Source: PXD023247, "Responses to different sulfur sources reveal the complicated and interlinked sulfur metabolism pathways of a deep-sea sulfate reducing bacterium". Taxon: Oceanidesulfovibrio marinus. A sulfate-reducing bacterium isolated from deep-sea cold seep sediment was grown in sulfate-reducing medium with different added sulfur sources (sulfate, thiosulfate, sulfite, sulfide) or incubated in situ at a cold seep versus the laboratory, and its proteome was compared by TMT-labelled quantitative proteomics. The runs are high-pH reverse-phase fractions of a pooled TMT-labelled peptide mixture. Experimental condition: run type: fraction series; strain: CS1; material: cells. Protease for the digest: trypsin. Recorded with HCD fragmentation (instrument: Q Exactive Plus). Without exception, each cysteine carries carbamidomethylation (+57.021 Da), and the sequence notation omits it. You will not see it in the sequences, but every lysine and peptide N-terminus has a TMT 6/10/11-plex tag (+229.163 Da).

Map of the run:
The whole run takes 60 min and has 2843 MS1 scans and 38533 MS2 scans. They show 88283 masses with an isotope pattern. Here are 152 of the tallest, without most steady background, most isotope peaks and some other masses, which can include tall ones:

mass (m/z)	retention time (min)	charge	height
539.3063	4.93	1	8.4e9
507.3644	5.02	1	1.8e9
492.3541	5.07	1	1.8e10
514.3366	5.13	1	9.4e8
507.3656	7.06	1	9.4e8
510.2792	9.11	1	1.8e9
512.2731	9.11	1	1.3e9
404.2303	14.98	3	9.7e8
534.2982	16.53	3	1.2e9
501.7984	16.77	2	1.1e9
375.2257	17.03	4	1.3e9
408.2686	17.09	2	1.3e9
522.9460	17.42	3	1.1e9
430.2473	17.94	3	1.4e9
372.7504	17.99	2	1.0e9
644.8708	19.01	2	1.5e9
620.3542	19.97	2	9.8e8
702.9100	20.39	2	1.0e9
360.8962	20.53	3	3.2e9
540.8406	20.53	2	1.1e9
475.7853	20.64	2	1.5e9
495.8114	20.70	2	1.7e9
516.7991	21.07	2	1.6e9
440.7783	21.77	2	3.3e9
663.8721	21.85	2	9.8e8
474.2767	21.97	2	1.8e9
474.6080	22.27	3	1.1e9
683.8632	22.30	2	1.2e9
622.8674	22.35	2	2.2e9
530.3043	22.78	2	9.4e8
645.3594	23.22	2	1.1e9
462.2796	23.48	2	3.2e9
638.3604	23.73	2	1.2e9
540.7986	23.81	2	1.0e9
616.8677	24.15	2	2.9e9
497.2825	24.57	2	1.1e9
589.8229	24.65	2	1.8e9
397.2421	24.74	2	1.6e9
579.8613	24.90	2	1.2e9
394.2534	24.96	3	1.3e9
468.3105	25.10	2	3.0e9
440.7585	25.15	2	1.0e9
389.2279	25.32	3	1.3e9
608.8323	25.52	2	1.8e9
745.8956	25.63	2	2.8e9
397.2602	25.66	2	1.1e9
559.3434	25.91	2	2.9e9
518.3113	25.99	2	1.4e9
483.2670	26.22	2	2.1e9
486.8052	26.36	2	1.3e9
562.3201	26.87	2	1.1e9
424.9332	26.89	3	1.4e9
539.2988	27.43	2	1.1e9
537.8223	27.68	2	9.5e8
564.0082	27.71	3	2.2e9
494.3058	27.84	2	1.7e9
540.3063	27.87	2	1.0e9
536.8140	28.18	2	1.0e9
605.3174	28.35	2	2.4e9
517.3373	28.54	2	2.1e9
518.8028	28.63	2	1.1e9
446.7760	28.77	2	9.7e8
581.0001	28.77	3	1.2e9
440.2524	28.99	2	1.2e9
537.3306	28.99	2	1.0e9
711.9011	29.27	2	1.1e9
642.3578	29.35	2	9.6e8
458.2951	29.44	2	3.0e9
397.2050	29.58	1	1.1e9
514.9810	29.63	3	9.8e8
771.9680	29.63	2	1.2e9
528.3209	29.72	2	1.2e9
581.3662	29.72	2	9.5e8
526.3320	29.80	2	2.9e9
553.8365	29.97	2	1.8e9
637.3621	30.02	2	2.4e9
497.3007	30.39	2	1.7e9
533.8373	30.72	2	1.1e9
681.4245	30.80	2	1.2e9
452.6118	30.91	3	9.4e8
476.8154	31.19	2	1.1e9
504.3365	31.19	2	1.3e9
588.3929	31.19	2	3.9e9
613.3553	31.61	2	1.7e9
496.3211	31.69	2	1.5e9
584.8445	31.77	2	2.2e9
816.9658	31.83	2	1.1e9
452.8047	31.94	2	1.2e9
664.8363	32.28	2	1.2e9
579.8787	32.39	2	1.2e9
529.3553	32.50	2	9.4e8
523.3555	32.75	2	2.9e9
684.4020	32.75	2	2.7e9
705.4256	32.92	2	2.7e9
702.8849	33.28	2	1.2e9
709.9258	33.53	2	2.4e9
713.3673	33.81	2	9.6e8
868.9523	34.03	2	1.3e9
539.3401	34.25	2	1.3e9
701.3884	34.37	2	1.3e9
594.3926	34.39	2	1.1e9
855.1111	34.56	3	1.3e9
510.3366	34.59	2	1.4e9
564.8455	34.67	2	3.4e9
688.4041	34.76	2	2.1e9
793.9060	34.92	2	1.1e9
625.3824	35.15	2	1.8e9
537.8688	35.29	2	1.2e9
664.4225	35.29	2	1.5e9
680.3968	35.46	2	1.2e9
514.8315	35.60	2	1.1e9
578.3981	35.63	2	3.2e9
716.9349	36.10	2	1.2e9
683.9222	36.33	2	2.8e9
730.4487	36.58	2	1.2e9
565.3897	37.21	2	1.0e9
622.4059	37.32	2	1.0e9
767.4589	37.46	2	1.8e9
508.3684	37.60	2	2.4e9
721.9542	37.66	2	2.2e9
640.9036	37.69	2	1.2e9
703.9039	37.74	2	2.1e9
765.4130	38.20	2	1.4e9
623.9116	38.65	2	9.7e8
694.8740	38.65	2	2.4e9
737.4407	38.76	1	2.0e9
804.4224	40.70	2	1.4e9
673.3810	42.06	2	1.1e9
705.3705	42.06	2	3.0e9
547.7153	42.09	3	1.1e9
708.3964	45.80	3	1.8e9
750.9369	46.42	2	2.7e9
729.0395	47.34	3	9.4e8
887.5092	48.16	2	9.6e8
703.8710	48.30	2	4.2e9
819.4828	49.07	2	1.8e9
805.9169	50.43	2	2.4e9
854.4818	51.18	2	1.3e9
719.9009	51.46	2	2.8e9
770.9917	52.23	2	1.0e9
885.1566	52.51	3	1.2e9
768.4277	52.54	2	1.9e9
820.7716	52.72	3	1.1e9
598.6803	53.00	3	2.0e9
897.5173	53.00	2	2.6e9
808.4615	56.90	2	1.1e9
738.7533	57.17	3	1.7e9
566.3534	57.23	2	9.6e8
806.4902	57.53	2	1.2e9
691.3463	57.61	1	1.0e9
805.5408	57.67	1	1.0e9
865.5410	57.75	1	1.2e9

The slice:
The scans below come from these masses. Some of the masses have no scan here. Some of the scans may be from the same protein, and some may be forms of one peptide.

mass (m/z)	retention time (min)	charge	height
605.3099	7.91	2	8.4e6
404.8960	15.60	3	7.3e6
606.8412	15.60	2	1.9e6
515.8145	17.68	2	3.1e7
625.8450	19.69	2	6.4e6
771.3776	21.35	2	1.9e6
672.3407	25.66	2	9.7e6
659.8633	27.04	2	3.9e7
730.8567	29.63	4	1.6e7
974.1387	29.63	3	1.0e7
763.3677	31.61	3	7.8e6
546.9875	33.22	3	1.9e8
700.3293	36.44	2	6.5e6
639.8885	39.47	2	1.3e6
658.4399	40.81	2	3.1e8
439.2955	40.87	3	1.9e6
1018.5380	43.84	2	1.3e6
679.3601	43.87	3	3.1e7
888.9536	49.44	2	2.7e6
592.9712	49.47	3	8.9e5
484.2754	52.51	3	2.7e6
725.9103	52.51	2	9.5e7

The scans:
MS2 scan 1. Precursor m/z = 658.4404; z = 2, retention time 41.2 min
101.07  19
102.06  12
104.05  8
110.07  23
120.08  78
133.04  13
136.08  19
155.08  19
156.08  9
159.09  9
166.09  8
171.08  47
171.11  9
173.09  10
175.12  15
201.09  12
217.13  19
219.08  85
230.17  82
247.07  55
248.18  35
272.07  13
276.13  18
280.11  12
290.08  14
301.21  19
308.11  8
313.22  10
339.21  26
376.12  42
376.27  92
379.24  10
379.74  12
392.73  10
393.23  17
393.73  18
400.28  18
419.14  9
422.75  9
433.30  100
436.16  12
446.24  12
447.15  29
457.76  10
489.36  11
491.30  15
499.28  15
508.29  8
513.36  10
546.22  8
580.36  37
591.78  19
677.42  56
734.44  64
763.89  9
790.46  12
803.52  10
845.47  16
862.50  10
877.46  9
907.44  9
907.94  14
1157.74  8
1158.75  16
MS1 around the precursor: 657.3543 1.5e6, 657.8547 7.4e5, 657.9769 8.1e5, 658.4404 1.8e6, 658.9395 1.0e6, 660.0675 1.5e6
Peak identities:
* 376.27 = y1 +K
* 489.36 = y2 +L
* 803.52 = y5 +TNV
* 301.21 = b1 +A
* 400.28 = b2 +V
* 513.36 = b3 +I
* 230.17 = tag ion
Plausible peptides: {"AVITNVLK": 0.90}

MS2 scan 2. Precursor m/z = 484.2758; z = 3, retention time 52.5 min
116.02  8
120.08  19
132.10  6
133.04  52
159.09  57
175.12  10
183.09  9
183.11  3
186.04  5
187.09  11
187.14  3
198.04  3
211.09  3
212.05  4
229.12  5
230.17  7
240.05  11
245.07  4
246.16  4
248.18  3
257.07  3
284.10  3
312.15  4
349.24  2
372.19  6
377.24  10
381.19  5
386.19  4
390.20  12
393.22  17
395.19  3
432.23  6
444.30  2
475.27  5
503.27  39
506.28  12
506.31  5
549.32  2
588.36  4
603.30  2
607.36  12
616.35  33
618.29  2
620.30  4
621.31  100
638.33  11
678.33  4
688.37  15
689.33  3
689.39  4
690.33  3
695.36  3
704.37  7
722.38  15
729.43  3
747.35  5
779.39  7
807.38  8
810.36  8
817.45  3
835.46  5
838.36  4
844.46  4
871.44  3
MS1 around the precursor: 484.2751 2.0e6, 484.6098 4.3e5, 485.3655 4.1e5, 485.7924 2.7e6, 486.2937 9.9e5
Peak identities:
* 175.12 = y1 +R
* 246.16 = y2 +A
* 393.22 = y3 +F
* 506.31 = y4 +L
* 607.36 = y5 +T
* 722.38 = y6 +D
* 835.46 = y7 +L
* 432.23 = b2 +DS
* 503.27 = b3 +A
* 616.35 = b4 +I
* 729.43 = b5 +L
* 844.46 = b6 +D
* 704.37 = y6-H2O
* 817.45 = y7-H2O
* 475.27 = a3
* 588.36 = a4
* 120.08 = imm(F)
* 230.17 = tag ion
Plausible peptides: {"DSAILDTLFAR": 0.99}

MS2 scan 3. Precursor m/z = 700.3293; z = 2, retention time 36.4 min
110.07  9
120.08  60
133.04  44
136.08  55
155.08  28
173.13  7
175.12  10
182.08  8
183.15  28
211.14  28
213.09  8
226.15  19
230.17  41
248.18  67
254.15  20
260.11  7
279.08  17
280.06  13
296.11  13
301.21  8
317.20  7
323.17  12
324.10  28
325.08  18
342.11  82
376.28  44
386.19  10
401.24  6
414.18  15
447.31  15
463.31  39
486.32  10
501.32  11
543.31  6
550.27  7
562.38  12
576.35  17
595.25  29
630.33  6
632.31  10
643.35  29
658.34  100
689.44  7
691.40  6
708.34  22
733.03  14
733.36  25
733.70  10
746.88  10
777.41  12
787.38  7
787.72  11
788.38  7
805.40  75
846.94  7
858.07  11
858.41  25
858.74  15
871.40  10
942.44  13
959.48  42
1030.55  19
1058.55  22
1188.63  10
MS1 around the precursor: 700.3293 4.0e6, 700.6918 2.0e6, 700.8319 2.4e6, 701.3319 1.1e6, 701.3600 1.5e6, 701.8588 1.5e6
Peak identities:
* 182.08 = y1 +Y
* 342.11 = y2 +C
* 595.25 = y5 +PGV
* 301.21 = b1 +A
* 543.31 = b3 +NQ
* 658.34 = b4 +D
* 805.40 = b5 +F
* 959.48 = b7 +PG
* 1058.55 = b8 +V
* 324.10 = y2-H2O
* 788.38 = b5-NH3
* 777.41 = a5
* 1030.55 = a8
* 254.15 = internal-PGV
* 414.18 = internal-PGVC
* 120.08 = imm(F)
* 133.04 = imm(C(cam))
* 136.08 = imm(Y)
* 230.17 = tag ion
Plausible peptides: {"ANQDFPGVCY": 0.99}

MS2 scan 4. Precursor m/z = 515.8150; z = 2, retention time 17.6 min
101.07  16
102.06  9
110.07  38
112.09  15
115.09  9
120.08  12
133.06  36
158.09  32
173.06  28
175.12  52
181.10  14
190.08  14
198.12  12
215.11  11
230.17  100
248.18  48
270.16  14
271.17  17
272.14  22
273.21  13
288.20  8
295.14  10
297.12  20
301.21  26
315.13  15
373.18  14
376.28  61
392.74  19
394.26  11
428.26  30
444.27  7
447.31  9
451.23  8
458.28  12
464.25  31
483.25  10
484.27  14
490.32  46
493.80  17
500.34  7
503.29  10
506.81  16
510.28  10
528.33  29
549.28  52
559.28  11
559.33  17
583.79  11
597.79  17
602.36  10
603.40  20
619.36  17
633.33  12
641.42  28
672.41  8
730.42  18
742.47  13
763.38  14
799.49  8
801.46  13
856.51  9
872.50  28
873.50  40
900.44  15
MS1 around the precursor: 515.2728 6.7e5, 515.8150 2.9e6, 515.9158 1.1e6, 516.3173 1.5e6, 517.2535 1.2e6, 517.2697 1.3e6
Peak identities:
* 175.12 = y1 +R
* 503.29 = y5
* 602.36 = y6 +V
* 730.42 = y7 +Q
* 301.21 = b1 +A
* 528.33 = b3 +QV
* 641.42 = b4 +L
* 742.47 = b5 +T
* 799.49 = b6 +G
* 856.51 = b7 +G
* 158.09 = y1-NH3
* 215.11 = y2-NH3
* 272.14 = y3-NH3
* 373.18 = y4-NH3
* 273.21 = a1
* 500.34 = a3
* 506.81 = prec-H2O 2+
* 101.07 = imm(Q)
* 112.09 = imm(R-NH3)
* 230.17 = tag ion
Plausible peptides: {"AQVLTGGR": 0.99}

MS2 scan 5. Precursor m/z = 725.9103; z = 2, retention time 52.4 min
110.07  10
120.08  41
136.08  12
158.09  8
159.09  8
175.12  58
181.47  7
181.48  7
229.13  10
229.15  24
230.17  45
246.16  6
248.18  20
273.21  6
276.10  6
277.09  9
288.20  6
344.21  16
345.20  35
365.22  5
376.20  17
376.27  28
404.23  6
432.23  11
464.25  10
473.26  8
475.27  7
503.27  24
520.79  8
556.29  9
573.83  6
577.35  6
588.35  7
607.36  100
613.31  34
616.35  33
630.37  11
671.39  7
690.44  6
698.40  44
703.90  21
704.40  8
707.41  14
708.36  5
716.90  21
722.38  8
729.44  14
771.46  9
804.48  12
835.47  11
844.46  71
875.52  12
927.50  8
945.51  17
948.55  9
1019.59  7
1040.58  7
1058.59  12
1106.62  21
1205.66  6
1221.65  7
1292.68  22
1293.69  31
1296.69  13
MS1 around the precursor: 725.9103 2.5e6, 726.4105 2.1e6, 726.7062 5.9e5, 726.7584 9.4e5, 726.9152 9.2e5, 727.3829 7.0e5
Same neutral mass as scan 2, at another charge and at about the same time. The peaks in common include that scan's b4, b5, b6, y1, y2, y5, y6 and y7.
Peak identities:
* 175.12 = y1 +R
* 246.16 = y2 +A
* 607.36 = y5 +TLF
* 722.38 = y6 +D
* 835.47 = y7 +L
* 948.55 = y8 +I
* 1019.59 = y9 +A
* 1106.62 = y10 +S
* 345.20 = b1 +D
* 432.23 = b2 +S
* 503.27 = b3 +A
* 616.35 = b4 +I
* 729.44 = b5 +L
* 844.46 = b6 +D
* 945.51 = b7 +T
* 1058.59 = b8 +L
* 1205.66 = b9 +F
* 158.09 = y1-NH3
* 229.13 = y2-NH3
* 376.20 = y3-NH3
* 927.50 = b7-H2O
* 1040.58 = b8-H2O
* 404.23 = a2
* 475.27 = a3
* 588.35 = a4
* 716.90 = prec-H2O 2+
* 120.08 = imm(F)
* 230.17 = tag ion
Plausible peptides: {"DSAILDTLFAR": 0.99}

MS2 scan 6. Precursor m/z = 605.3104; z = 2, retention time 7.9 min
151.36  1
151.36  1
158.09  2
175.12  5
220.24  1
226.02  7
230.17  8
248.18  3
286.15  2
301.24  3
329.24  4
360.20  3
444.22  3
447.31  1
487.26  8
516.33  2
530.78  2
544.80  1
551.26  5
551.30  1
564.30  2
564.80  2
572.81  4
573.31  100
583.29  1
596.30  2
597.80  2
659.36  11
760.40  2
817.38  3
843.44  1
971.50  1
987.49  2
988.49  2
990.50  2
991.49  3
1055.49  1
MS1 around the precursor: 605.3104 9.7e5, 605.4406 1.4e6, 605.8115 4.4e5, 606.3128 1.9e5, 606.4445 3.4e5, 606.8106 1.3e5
Peak identities:
* 175.12 = y1 +R
* 551.26 = y4 +TM[Oxidation]Q
* 329.24 = b1 +V
* 659.36 = b4 +TND
* 760.40 = b5 +T
* 158.09 = y1-NH3
* 286.15 = y2-NH3
* 487.26 = y4-CH4SO
* 817.38 = y7-CH4SO
* 843.44 = b6-CH4SO
* 971.50 = b7-CH4SO
* 301.24 = a1
* 516.33 = a3
* 573.31 = prec-CH4SO 2+
* 596.30 = prec-H2O 2+
* 230.17 = tag ion
Plausible peptides: {"VTNDTM[Oxidation]QR": 0.99}

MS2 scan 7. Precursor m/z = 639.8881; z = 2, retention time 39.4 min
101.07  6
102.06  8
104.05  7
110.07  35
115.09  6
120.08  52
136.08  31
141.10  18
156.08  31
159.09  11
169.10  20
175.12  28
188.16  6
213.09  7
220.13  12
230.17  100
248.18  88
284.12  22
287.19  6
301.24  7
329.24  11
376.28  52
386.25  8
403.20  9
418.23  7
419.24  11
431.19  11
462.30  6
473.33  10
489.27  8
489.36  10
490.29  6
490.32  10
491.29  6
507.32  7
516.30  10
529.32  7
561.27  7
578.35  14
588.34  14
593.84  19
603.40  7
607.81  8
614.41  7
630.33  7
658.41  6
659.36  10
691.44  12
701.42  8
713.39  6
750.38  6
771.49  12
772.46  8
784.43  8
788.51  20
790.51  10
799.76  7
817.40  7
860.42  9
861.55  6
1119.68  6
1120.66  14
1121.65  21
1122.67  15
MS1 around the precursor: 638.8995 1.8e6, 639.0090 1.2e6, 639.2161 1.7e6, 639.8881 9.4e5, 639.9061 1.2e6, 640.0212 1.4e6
Peak identities:
* 376.28 = y1 +K
* 507.32 = y2 +M
* 578.35 = y3 +A
* 691.44 = y4 +I
* 790.51 = y5 +V
* 861.55 = y6 +A
* 287.19 = b1 +G
* 418.23 = b2 +M
* 489.27 = b3 +A
* 588.34 = b4 +V
* 701.42 = b5 +I
* 772.46 = b6 +A
* 490.29 = y2-NH3
* 104.05 = imm(M)
* 230.17 = tag ion
Plausible peptides: {"GMAVIAMK": 0.99}

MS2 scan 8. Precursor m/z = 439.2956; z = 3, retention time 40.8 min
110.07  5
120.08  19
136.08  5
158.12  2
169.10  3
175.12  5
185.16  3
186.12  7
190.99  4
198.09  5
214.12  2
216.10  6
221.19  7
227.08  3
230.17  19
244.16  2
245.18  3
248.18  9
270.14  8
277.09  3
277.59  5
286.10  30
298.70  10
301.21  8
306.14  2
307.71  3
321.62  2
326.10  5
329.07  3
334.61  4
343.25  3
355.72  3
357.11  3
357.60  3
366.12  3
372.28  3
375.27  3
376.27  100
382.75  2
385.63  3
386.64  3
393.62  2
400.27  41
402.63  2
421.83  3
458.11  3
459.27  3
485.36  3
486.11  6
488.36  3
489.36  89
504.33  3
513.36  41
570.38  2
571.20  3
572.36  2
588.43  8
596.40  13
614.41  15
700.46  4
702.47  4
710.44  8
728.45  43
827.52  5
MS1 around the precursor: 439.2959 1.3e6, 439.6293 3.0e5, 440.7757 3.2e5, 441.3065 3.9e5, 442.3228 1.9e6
The same neutral mass as scan 1, in a different charge state and at about the same time. Shared peaks include that scan's b1, b2, b3, y1 and y2.
Peak identities:
* 376.27 = y1 +K
* 489.36 = y2 +L
* 245.18 = y2 2+
* 588.43 = y3 +V
* 702.47 = y4 +N
* 301.21 = b1 +A
* 400.27 = b2 +V
* 513.36 = b3 +I
* 614.41 = b4 +T
* 728.45 = b5 +N
* 827.52 = b6 +V
* 596.40 = b4-H2O
* 710.44 = b5-H2O
* 372.28 = a2
* 485.36 = a3
* 700.46 = a5
* 186.12 = internal-NV-CO
* 198.09 = internal-TN-H2O
* 214.12 = internal-NV
* 216.10 = internal-TN
* 230.17 = tag ion
Plausible peptides: {"AVITNVLK": 0.99}

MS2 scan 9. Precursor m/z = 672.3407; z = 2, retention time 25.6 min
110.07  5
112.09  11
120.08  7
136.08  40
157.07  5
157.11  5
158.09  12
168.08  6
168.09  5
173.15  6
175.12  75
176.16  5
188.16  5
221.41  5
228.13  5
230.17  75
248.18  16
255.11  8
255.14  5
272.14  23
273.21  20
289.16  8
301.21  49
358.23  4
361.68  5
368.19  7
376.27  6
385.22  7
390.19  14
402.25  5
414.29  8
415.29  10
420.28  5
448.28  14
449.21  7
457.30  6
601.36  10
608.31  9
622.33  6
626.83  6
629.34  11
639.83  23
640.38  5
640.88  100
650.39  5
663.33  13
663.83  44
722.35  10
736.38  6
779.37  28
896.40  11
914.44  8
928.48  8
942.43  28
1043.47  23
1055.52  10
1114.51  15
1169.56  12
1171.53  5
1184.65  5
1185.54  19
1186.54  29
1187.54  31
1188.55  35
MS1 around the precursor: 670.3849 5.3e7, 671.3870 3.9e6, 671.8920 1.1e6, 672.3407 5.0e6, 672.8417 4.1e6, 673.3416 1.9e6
Peak identities:
* 175.12 = y1 +R
* 289.16 = y2 +N
* 402.25 = y3 +L
* 622.33 = y5 +GY
* 736.38 = y6 +N
* 896.40 = y7 +C
* 1043.47 = y8 +F
* 301.21 = b1 +A
* 448.28 = b2 +F
* 608.31 = b3 +C
* 722.35 = b4 +N
* 779.37 = b5 +G
* 942.43 = b6 +Y
* 1055.52 = b7 +L
* 1169.56 = b8 +N
* 157.11 = y1-H2O
* 158.09 = y1-NH3
* 272.14 = y2-NH3
* 385.22 = y3-NH3
* 273.21 = a1
* 420.28 = a2
* 914.44 = a6
* 663.33 = prec-H2O 2+
* 663.83 = prec-NH3 2+
* 228.13 = internal-LN
* 112.09 = imm(R-NH3)
* 120.08 = imm(F)
* 136.08 = imm(Y)
* 230.17 = tag ion
Plausible peptides: {"AFCNGYLNR": 0.99}

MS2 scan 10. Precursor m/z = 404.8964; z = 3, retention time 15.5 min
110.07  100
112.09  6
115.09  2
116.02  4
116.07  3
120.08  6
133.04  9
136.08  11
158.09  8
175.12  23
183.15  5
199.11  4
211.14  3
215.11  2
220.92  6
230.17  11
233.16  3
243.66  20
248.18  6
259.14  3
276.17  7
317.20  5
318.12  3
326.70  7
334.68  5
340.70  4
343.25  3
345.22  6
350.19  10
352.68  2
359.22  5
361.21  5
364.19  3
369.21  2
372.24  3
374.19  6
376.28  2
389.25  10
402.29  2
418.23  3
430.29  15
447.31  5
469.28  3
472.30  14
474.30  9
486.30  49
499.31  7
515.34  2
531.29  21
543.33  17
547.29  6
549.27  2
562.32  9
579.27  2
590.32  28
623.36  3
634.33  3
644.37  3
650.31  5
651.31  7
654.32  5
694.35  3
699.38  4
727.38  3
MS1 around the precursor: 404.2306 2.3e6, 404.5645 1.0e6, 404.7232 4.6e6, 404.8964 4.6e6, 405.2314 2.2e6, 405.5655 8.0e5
Peak identities:
* 175.12 = y1 +R
* 276.17 = y2 +T
* 389.25 = y3 +L
* 486.30 = y4 +P
* 243.66 = y4 2+
* 623.36 = y5 +H
* 317.20 = b1 +S
* 430.29 = b2 +L
* 590.32 = b3 +C
* 727.38 = b4 +H
* 364.19 = b4 2+
* 158.09 = y1-NH3
* 259.14 = y2-NH3
* 469.28 = y4-NH3
* 402.29 = a2
* 562.32 = a3
* 699.38 = a4
* 183.15 = internal-PL-CO
* 211.14 = internal-PL
* 110.07 = imm(H)
* 112.09 = imm(R-NH3)
* 133.04 = imm(C(cam))
* 230.17 = tag ion
Plausible peptides: {"SLCHPLTR": 0.99}

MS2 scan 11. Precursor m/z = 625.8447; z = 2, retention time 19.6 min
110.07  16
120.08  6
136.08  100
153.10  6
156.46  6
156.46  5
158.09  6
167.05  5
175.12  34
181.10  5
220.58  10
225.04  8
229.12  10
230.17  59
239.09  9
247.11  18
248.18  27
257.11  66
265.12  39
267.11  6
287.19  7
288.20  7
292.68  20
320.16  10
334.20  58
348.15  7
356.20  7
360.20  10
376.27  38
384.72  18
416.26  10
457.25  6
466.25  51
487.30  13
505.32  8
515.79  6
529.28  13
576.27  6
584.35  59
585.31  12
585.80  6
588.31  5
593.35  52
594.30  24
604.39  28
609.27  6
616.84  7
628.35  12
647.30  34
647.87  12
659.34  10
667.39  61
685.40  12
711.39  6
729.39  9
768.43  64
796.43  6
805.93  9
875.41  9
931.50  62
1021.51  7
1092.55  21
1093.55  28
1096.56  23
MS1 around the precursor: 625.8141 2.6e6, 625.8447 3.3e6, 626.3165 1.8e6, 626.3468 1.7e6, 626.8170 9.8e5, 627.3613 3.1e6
Peak identities:
* 376.27 = y1 +K
* 505.32 = y2 +E
* 604.39 = y3 +V
* 287.19 = b1 +G
* 647.30 = b5
* 875.41 = b7 +VE
* 616.84 = prec-H2O 2+
* 230.17 = tag ion
Plausible peptides: {"GGGMDVEK": 0.90}

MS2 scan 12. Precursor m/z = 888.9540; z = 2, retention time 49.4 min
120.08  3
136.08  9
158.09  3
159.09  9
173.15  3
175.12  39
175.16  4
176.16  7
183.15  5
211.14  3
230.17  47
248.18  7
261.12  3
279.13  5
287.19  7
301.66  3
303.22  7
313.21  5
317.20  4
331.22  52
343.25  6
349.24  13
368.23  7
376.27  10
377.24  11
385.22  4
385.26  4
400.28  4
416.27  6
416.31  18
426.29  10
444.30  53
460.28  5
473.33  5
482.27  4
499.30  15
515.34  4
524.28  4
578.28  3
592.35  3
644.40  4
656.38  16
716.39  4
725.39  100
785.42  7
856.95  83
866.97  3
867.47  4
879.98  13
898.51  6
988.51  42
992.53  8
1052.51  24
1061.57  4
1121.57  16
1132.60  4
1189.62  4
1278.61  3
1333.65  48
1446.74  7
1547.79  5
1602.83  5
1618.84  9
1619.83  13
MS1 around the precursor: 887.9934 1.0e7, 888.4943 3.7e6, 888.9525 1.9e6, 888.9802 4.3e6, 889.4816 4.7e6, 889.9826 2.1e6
Peak identities:
* 175.12 = y1 +R
* 385.26 = y3 +PL
* 499.30 = y4 +N
* 725.39 = y6 +PE
* 377.24 = b1 +F
* 524.28 = b2 +M[Oxidation]
* 1052.51 = b7
* 1278.61 = b9 +PE
* 158.09 = y1-NH3
* 368.23 = y3-NH3
* 482.27 = y4-NH3
* 460.28 = b2-CH4SO
* 988.51 = b7-CH4SO
* 349.24 = a1
* 856.95 = prec-CH4SO 2+
* 120.08 = imm(F)
* 159.09 = imm(W)
* 230.17 = tag ion
Plausible peptides: {"FM[Oxidation]WGGLDPENPLR": 0.98}

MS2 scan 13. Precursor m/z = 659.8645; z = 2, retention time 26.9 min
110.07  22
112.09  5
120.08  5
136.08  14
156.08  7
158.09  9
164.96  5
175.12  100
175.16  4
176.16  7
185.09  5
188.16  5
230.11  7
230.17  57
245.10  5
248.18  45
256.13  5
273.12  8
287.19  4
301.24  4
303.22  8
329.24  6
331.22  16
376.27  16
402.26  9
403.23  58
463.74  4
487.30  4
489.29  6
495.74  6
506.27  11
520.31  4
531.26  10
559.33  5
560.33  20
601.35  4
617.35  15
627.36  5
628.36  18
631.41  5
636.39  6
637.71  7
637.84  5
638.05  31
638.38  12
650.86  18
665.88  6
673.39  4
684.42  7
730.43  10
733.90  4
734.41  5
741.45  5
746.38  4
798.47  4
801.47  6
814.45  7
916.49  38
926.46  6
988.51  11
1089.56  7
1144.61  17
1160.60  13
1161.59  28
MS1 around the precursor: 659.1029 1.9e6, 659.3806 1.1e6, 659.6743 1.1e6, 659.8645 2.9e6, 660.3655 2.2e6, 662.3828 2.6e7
Peak identities:
* 175.12 = y1 +R
* 403.23 = y3 +LD
* 988.51 = y10
* 331.22 = b1 +T
* 402.26 = b2 +A
* 489.29 = b3 +S
* 617.35 = b5 +GA
* 730.43 = b6 +L
* 801.47 = b7 +A
* 916.49 = b8 +D
* 1144.61 = b10 +LD
* 158.09 = y1-NH3
* 273.12 = y2-NH3
* 303.22 = a1
* 650.86 = prec-H2O 2+
* 112.09 = imm(R-NH3)
* 230.17 = tag ion
Plausible peptides: {"TASGALADLDR": 0.99}

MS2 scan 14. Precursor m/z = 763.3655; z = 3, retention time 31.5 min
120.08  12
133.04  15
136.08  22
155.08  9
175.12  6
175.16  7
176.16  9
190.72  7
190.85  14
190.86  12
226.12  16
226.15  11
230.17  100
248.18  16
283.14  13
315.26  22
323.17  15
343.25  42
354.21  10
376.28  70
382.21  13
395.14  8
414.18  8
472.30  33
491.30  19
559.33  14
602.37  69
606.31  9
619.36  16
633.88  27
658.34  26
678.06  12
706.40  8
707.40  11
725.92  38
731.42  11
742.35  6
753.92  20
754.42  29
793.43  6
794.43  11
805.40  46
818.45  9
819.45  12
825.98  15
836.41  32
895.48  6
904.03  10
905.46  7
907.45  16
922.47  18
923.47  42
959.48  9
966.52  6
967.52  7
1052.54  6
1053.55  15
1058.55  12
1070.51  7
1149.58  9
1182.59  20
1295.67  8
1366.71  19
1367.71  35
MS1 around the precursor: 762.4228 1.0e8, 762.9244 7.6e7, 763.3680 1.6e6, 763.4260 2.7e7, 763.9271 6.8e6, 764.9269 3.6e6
Against scan 3, this peptide measures about 888.43 Da heavier. The peaks in common include that scan's b4, b5, b7 and b8. Moved by the same mass: scan 3's y1 to 1070.51 (y7 here).
Peak identities:
* 376.28 = y1 +K
* 491.30 = y2 +D
* 619.36 = y3 +Q
* 836.41 = y5 +GC
* 907.45 = y6 +A
* 1070.51 = y7 +Y
* 742.35 = y11 2+
* 658.34 = b4
* 805.40 = b5 +F
* 959.48 = b7 +PG
* 1058.55 = b8 +V
* 395.14 = internal-CYA
* 414.18 = internal-PGVC
* 120.08 = imm(F)
* 133.04 = imm(C(cam))
* 136.08 = imm(Y)
* 230.17 = tag ion
Plausible peptides: {"ANQDFPGVCYAGCQDK": 0.99}
Looks chimeric with: IESFSEPEK/2 at m/z 762.42, with b2 472.30, b3 559.33, y3 602.37, y4 731.42, b5 793.43, y5 818.45, b6 922.47, y7 1052.54

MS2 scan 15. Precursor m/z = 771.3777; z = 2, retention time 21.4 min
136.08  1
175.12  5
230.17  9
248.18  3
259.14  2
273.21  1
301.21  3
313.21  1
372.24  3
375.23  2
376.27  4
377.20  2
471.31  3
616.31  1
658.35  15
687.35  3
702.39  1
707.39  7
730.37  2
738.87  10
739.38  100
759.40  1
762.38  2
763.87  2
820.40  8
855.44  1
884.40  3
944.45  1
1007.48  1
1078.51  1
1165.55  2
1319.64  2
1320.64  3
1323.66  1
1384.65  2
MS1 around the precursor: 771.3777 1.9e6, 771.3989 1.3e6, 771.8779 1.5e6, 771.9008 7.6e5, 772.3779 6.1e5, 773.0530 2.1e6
Peak identities:
* 175.12 = y1 +R
* 375.23 = y3 +VT
* 658.35 = y6 +GPE
* 1078.51 = y10
* 1165.55 = y11 +S
* 377.20 = b1 +M[Oxidation]
* 884.40 = b6
* 259.14 = y2-NH3
* 820.40 = b6-CH4SO
* 762.38 = prec-H2O 2+
* 230.17 = tag ion
Plausible peptides: {"M[Oxidation]SFGTDGPEVTR": 0.90}

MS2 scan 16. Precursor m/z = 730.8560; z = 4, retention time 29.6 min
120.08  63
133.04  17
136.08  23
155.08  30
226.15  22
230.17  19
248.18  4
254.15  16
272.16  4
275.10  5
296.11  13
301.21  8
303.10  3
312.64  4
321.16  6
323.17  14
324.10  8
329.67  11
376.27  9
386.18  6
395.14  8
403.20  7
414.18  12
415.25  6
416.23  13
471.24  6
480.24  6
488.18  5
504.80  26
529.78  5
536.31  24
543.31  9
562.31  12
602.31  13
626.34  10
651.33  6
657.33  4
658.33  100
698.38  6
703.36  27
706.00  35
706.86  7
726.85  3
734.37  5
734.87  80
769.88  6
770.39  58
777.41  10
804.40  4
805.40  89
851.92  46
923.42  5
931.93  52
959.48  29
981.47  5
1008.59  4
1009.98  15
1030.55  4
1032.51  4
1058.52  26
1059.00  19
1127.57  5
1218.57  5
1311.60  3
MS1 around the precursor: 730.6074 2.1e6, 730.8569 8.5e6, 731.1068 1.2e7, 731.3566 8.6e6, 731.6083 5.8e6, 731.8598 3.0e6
Relative to scan 14, the neutral mass is about 632.32 Da heavier. Shared peaks include scan 14's b4, b5, b7 and y1.
Peak identities:
* 376.27 = y1 +K
* 536.31 = y2 +C
* 651.33 = y3 +D
* 1008.59 = y4 +K
* 504.80 = y4 2+
* 562.31 = y5 2+ +D
* 626.34 = y6 2+ +Q
* 471.24 = y7 3+ +C
* 734.87 = y8 2+ +G
* 770.39 = y9 2+ +A
* 851.92 = y10 2+ +Y
* 931.93 = y11 2+ +C
* 981.47 = y12 2+ +V
* 1009.98 = y13 2+ +G
* 706.00 = y14 3+ +P
* 301.21 = b1 +A
* 415.25 = b2 +N
* 543.31 = b3 +Q
* 658.33 = b4 +D
* 805.40 = b5 +F
* 959.48 = b7 +PG
* 1218.57 = b9 +VC
* 923.42 = y11-NH3 2+
* 777.41 = a5
* 155.08 = internal-PG
* 254.15 = internal-PGV
* 296.11 = internal-CY-CO
* 324.10 = internal-CY
* 395.14 = internal-CYA
* 414.18 = internal-PGVC
* 120.08 = imm(F)
* 133.04 = imm(C(cam))
* 136.08 = imm(Y)
* 230.17 = tag ion
Plausible peptides: {"ANQDFPGVCYAGCQDKDCK": 0.99}

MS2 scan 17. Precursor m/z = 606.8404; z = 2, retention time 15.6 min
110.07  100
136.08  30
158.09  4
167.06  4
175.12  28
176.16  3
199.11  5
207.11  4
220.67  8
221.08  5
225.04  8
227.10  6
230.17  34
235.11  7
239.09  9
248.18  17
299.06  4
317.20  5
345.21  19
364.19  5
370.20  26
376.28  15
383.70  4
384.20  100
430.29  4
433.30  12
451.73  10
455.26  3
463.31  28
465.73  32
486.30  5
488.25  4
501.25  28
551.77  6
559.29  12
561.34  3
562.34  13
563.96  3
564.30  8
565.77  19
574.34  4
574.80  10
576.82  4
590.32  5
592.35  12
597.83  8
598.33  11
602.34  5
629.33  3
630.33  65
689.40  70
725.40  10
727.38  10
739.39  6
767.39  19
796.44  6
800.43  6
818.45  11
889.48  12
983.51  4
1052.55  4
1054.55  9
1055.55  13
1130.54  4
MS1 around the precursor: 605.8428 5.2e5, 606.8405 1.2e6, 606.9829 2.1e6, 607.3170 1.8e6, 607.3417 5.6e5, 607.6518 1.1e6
Same neutral mass as scan 10, at another charge and at about the same time. Shared peaks include that scan's b1, b2, b3, b4, b4 2+, y1 and y4.
Peak identities:
* 175.12 = y1 +R
* 486.30 = y4 +PLT
* 317.20 = b1 +S
* 430.29 = b2 +L
* 590.32 = b3 +C
* 727.38 = b4 +H
* 364.19 = b4 2+
* 158.09 = y1-NH3
* 597.83 = prec-H2O 2+
* 598.33 = prec-NH3 2+
* 110.07 = imm(H)
* 230.17 = tag ion
Plausible peptides: {"SLCHPLTR": 0.95}
Looks chimeric with: EEAAHYAEPESK/3 at m/z 606.98, with y1 376.28, y2 463.31, b2 488.25, b3 559.29, y3 592.35, b4 630.33, y4 689.40, b5 767.39, y5 818.45, y6 889.48, y7 1052.55, b8 1130.54

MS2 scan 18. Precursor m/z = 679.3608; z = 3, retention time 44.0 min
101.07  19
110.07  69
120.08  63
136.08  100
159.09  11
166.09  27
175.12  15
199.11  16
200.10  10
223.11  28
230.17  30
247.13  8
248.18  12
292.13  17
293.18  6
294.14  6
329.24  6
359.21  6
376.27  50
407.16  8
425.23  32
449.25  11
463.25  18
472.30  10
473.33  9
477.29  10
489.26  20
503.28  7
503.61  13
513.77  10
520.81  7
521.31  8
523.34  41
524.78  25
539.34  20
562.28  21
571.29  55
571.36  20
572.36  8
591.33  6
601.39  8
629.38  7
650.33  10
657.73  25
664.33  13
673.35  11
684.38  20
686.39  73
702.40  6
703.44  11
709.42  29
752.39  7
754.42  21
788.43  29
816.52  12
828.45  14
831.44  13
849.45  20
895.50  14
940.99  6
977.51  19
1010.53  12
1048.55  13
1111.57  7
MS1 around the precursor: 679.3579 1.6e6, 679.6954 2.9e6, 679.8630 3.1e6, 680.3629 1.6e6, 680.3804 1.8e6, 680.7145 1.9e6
Peak identities:
* 376.27 = y1 +K
* 523.34 = y2 +F
* 709.42 = y3 +W
* 895.50 = y4 +W
* 1010.53 = y5 +D
* 1111.57 = y6 +T
* 329.24 = b1 +V
* 572.36 = b4 +AAT
* 788.43 = b6 +TD
* 463.25 = b7 2+ +H
* 513.77 = b8 2+ +T
* 571.29 = b9 2+ +D
* 664.33 = b10 2+ +W
* 562.28 = b9-H2O 2+
* 673.35 = prec-H2O 3+
* 110.07 = imm(H)
* 120.08 = imm(F)
* 159.09 = imm(W)
* 230.17 = tag ion
Plausible peptides: {"VAATTDHTDWWFK": 0.99}

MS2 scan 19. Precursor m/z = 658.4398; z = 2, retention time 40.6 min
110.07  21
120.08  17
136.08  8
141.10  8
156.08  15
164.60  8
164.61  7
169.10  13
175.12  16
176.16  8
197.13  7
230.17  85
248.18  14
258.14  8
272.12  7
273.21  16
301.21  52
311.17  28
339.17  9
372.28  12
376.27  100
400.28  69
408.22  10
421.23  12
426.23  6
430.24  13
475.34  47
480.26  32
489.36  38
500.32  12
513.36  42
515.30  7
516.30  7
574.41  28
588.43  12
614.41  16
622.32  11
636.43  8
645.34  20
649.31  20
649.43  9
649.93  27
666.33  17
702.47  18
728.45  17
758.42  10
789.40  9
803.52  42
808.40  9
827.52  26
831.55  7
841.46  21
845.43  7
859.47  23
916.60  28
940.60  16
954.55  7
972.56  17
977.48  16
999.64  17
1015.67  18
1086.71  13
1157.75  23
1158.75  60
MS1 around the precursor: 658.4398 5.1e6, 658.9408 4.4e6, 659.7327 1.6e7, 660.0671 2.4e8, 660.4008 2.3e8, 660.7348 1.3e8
The same neutral mass as scan 8, in a different charge state and at about the same time. Recurring here: scan 8's b3, b4, b5, b6, y1, y2, y3 and y4.
Peak identities:
* 376.27 = y1 +K
* 489.36 = y2 +L
* 588.43 = y3 +V
* 702.47 = y4 +N
* 803.52 = y5 +T
* 916.60 = y6 +I
* 1015.67 = y7 +V
* 301.21 = b1 +A
* 400.28 = b2 +V
* 513.36 = b3 +I
* 614.41 = b4 +T
* 728.45 = b5 +N
* 827.52 = b6 +V
* 940.60 = b7 +L
* 273.21 = a1
* 372.28 = a2
* 649.43 = prec-H2O 2+
* 649.93 = prec-NH3 2+
* 230.17 = tag ion
Plausible peptides: {"AVITNVLK": 0.99}

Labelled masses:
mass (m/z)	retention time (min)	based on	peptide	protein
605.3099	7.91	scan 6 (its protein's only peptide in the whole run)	VTNDTM[Oxidation]QR	lpoB (rests on one peptide)
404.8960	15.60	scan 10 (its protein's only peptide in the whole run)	SLCHPLTR	Fumarate hydratase (A0A6M4X9S3) (rests on one peptide)
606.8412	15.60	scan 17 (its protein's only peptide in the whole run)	SLCHPLTR	Fumarate hydratase (A0A6M4X9S3) (rests on one peptide)
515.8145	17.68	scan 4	AQVLTGGR	sucD
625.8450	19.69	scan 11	GGGMDVEK	sucD
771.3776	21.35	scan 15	M[Oxidation]SFGTDGPEVTR	Aldo/keto reductase (A0A6P1ZM77)
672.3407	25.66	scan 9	AFCNGYLNR	fmt
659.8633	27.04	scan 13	TASGALADLDR	Aldo/keto reductase (A0A6P1ZM77)
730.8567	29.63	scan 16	ANQDFPGVCYAGCQDKDCK	DNA-binding protein (A0A6P1ZLI1)
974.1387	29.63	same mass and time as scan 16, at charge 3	ANQDFPGVCYAGCQDKDCK	DNA-binding protein (A0A6P1ZLI1)
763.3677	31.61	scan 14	ANQDFPGVCYAGCQDK	DNA-binding protein (A0A6P1ZLI1)
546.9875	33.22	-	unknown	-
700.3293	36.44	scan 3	ANQDFPGVCY	DNA-binding protein (A0A6P1ZLI1)
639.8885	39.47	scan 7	GMAVIAMK	Aldo/keto reductase (A0A6P1ZM77)
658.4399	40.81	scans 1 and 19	AVITNVLK	DNA-binding protein (A0A6P1ZLI1)
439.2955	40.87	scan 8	AVITNVLK	DNA-binding protein (A0A6P1ZLI1)
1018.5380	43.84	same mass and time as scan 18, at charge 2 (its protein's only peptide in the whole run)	VAATTDHTDWWFK	5'-deoxynucleotidase (A0A6P1ZMX5) (rests on one peptide)
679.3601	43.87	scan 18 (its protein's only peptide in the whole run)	VAATTDHTDWWFK	5'-deoxynucleotidase (A0A6P1ZMX5) (rests on one peptide)
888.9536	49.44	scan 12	FM[Oxidation]WGGLDPENPLR	fmt
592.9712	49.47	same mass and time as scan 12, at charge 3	FM[Oxidation]WGGLDPENPLR	fmt
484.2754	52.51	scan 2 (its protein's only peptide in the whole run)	DSAILDTLFAR	ABC transporter substrate-binding protein (A0ABX6NB33) (rests on one peptide)
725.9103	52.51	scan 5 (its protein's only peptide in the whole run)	DSAILDTLFAR	ABC transporter substrate-binding protein (A0ABX6NB33) (rests on one peptide)

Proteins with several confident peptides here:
- Scans 1, 3, 8, 14, 16 and 19: 4 peptides of DNA-binding protein (DQK91_02455, A0A6P1ZLI1). These scans cover residues 2-20 and 71-78 of its 116 residues.
- Scans 4 and 11: 2 peptides of Succinate--CoA ligase subunit alpha (sucD, A0ABX6NCH4). These scans cover residues 45-52 and 119-126 of its 720 residues.
- Scans 7, 13 and 15: 3 peptides of Aldo/keto reductase (DQK91_06455, A0A6P1ZM77). These scans cover residues 9-20, 90-100 and 198-205 of its 286 residues.
- Scans 9 and 12: 2 peptides of Methionyl-tRNA formyltransferase (fmt, A0A6P1ZLD5). These scans cover residues 231-243 and 298-306 of its 312 residues.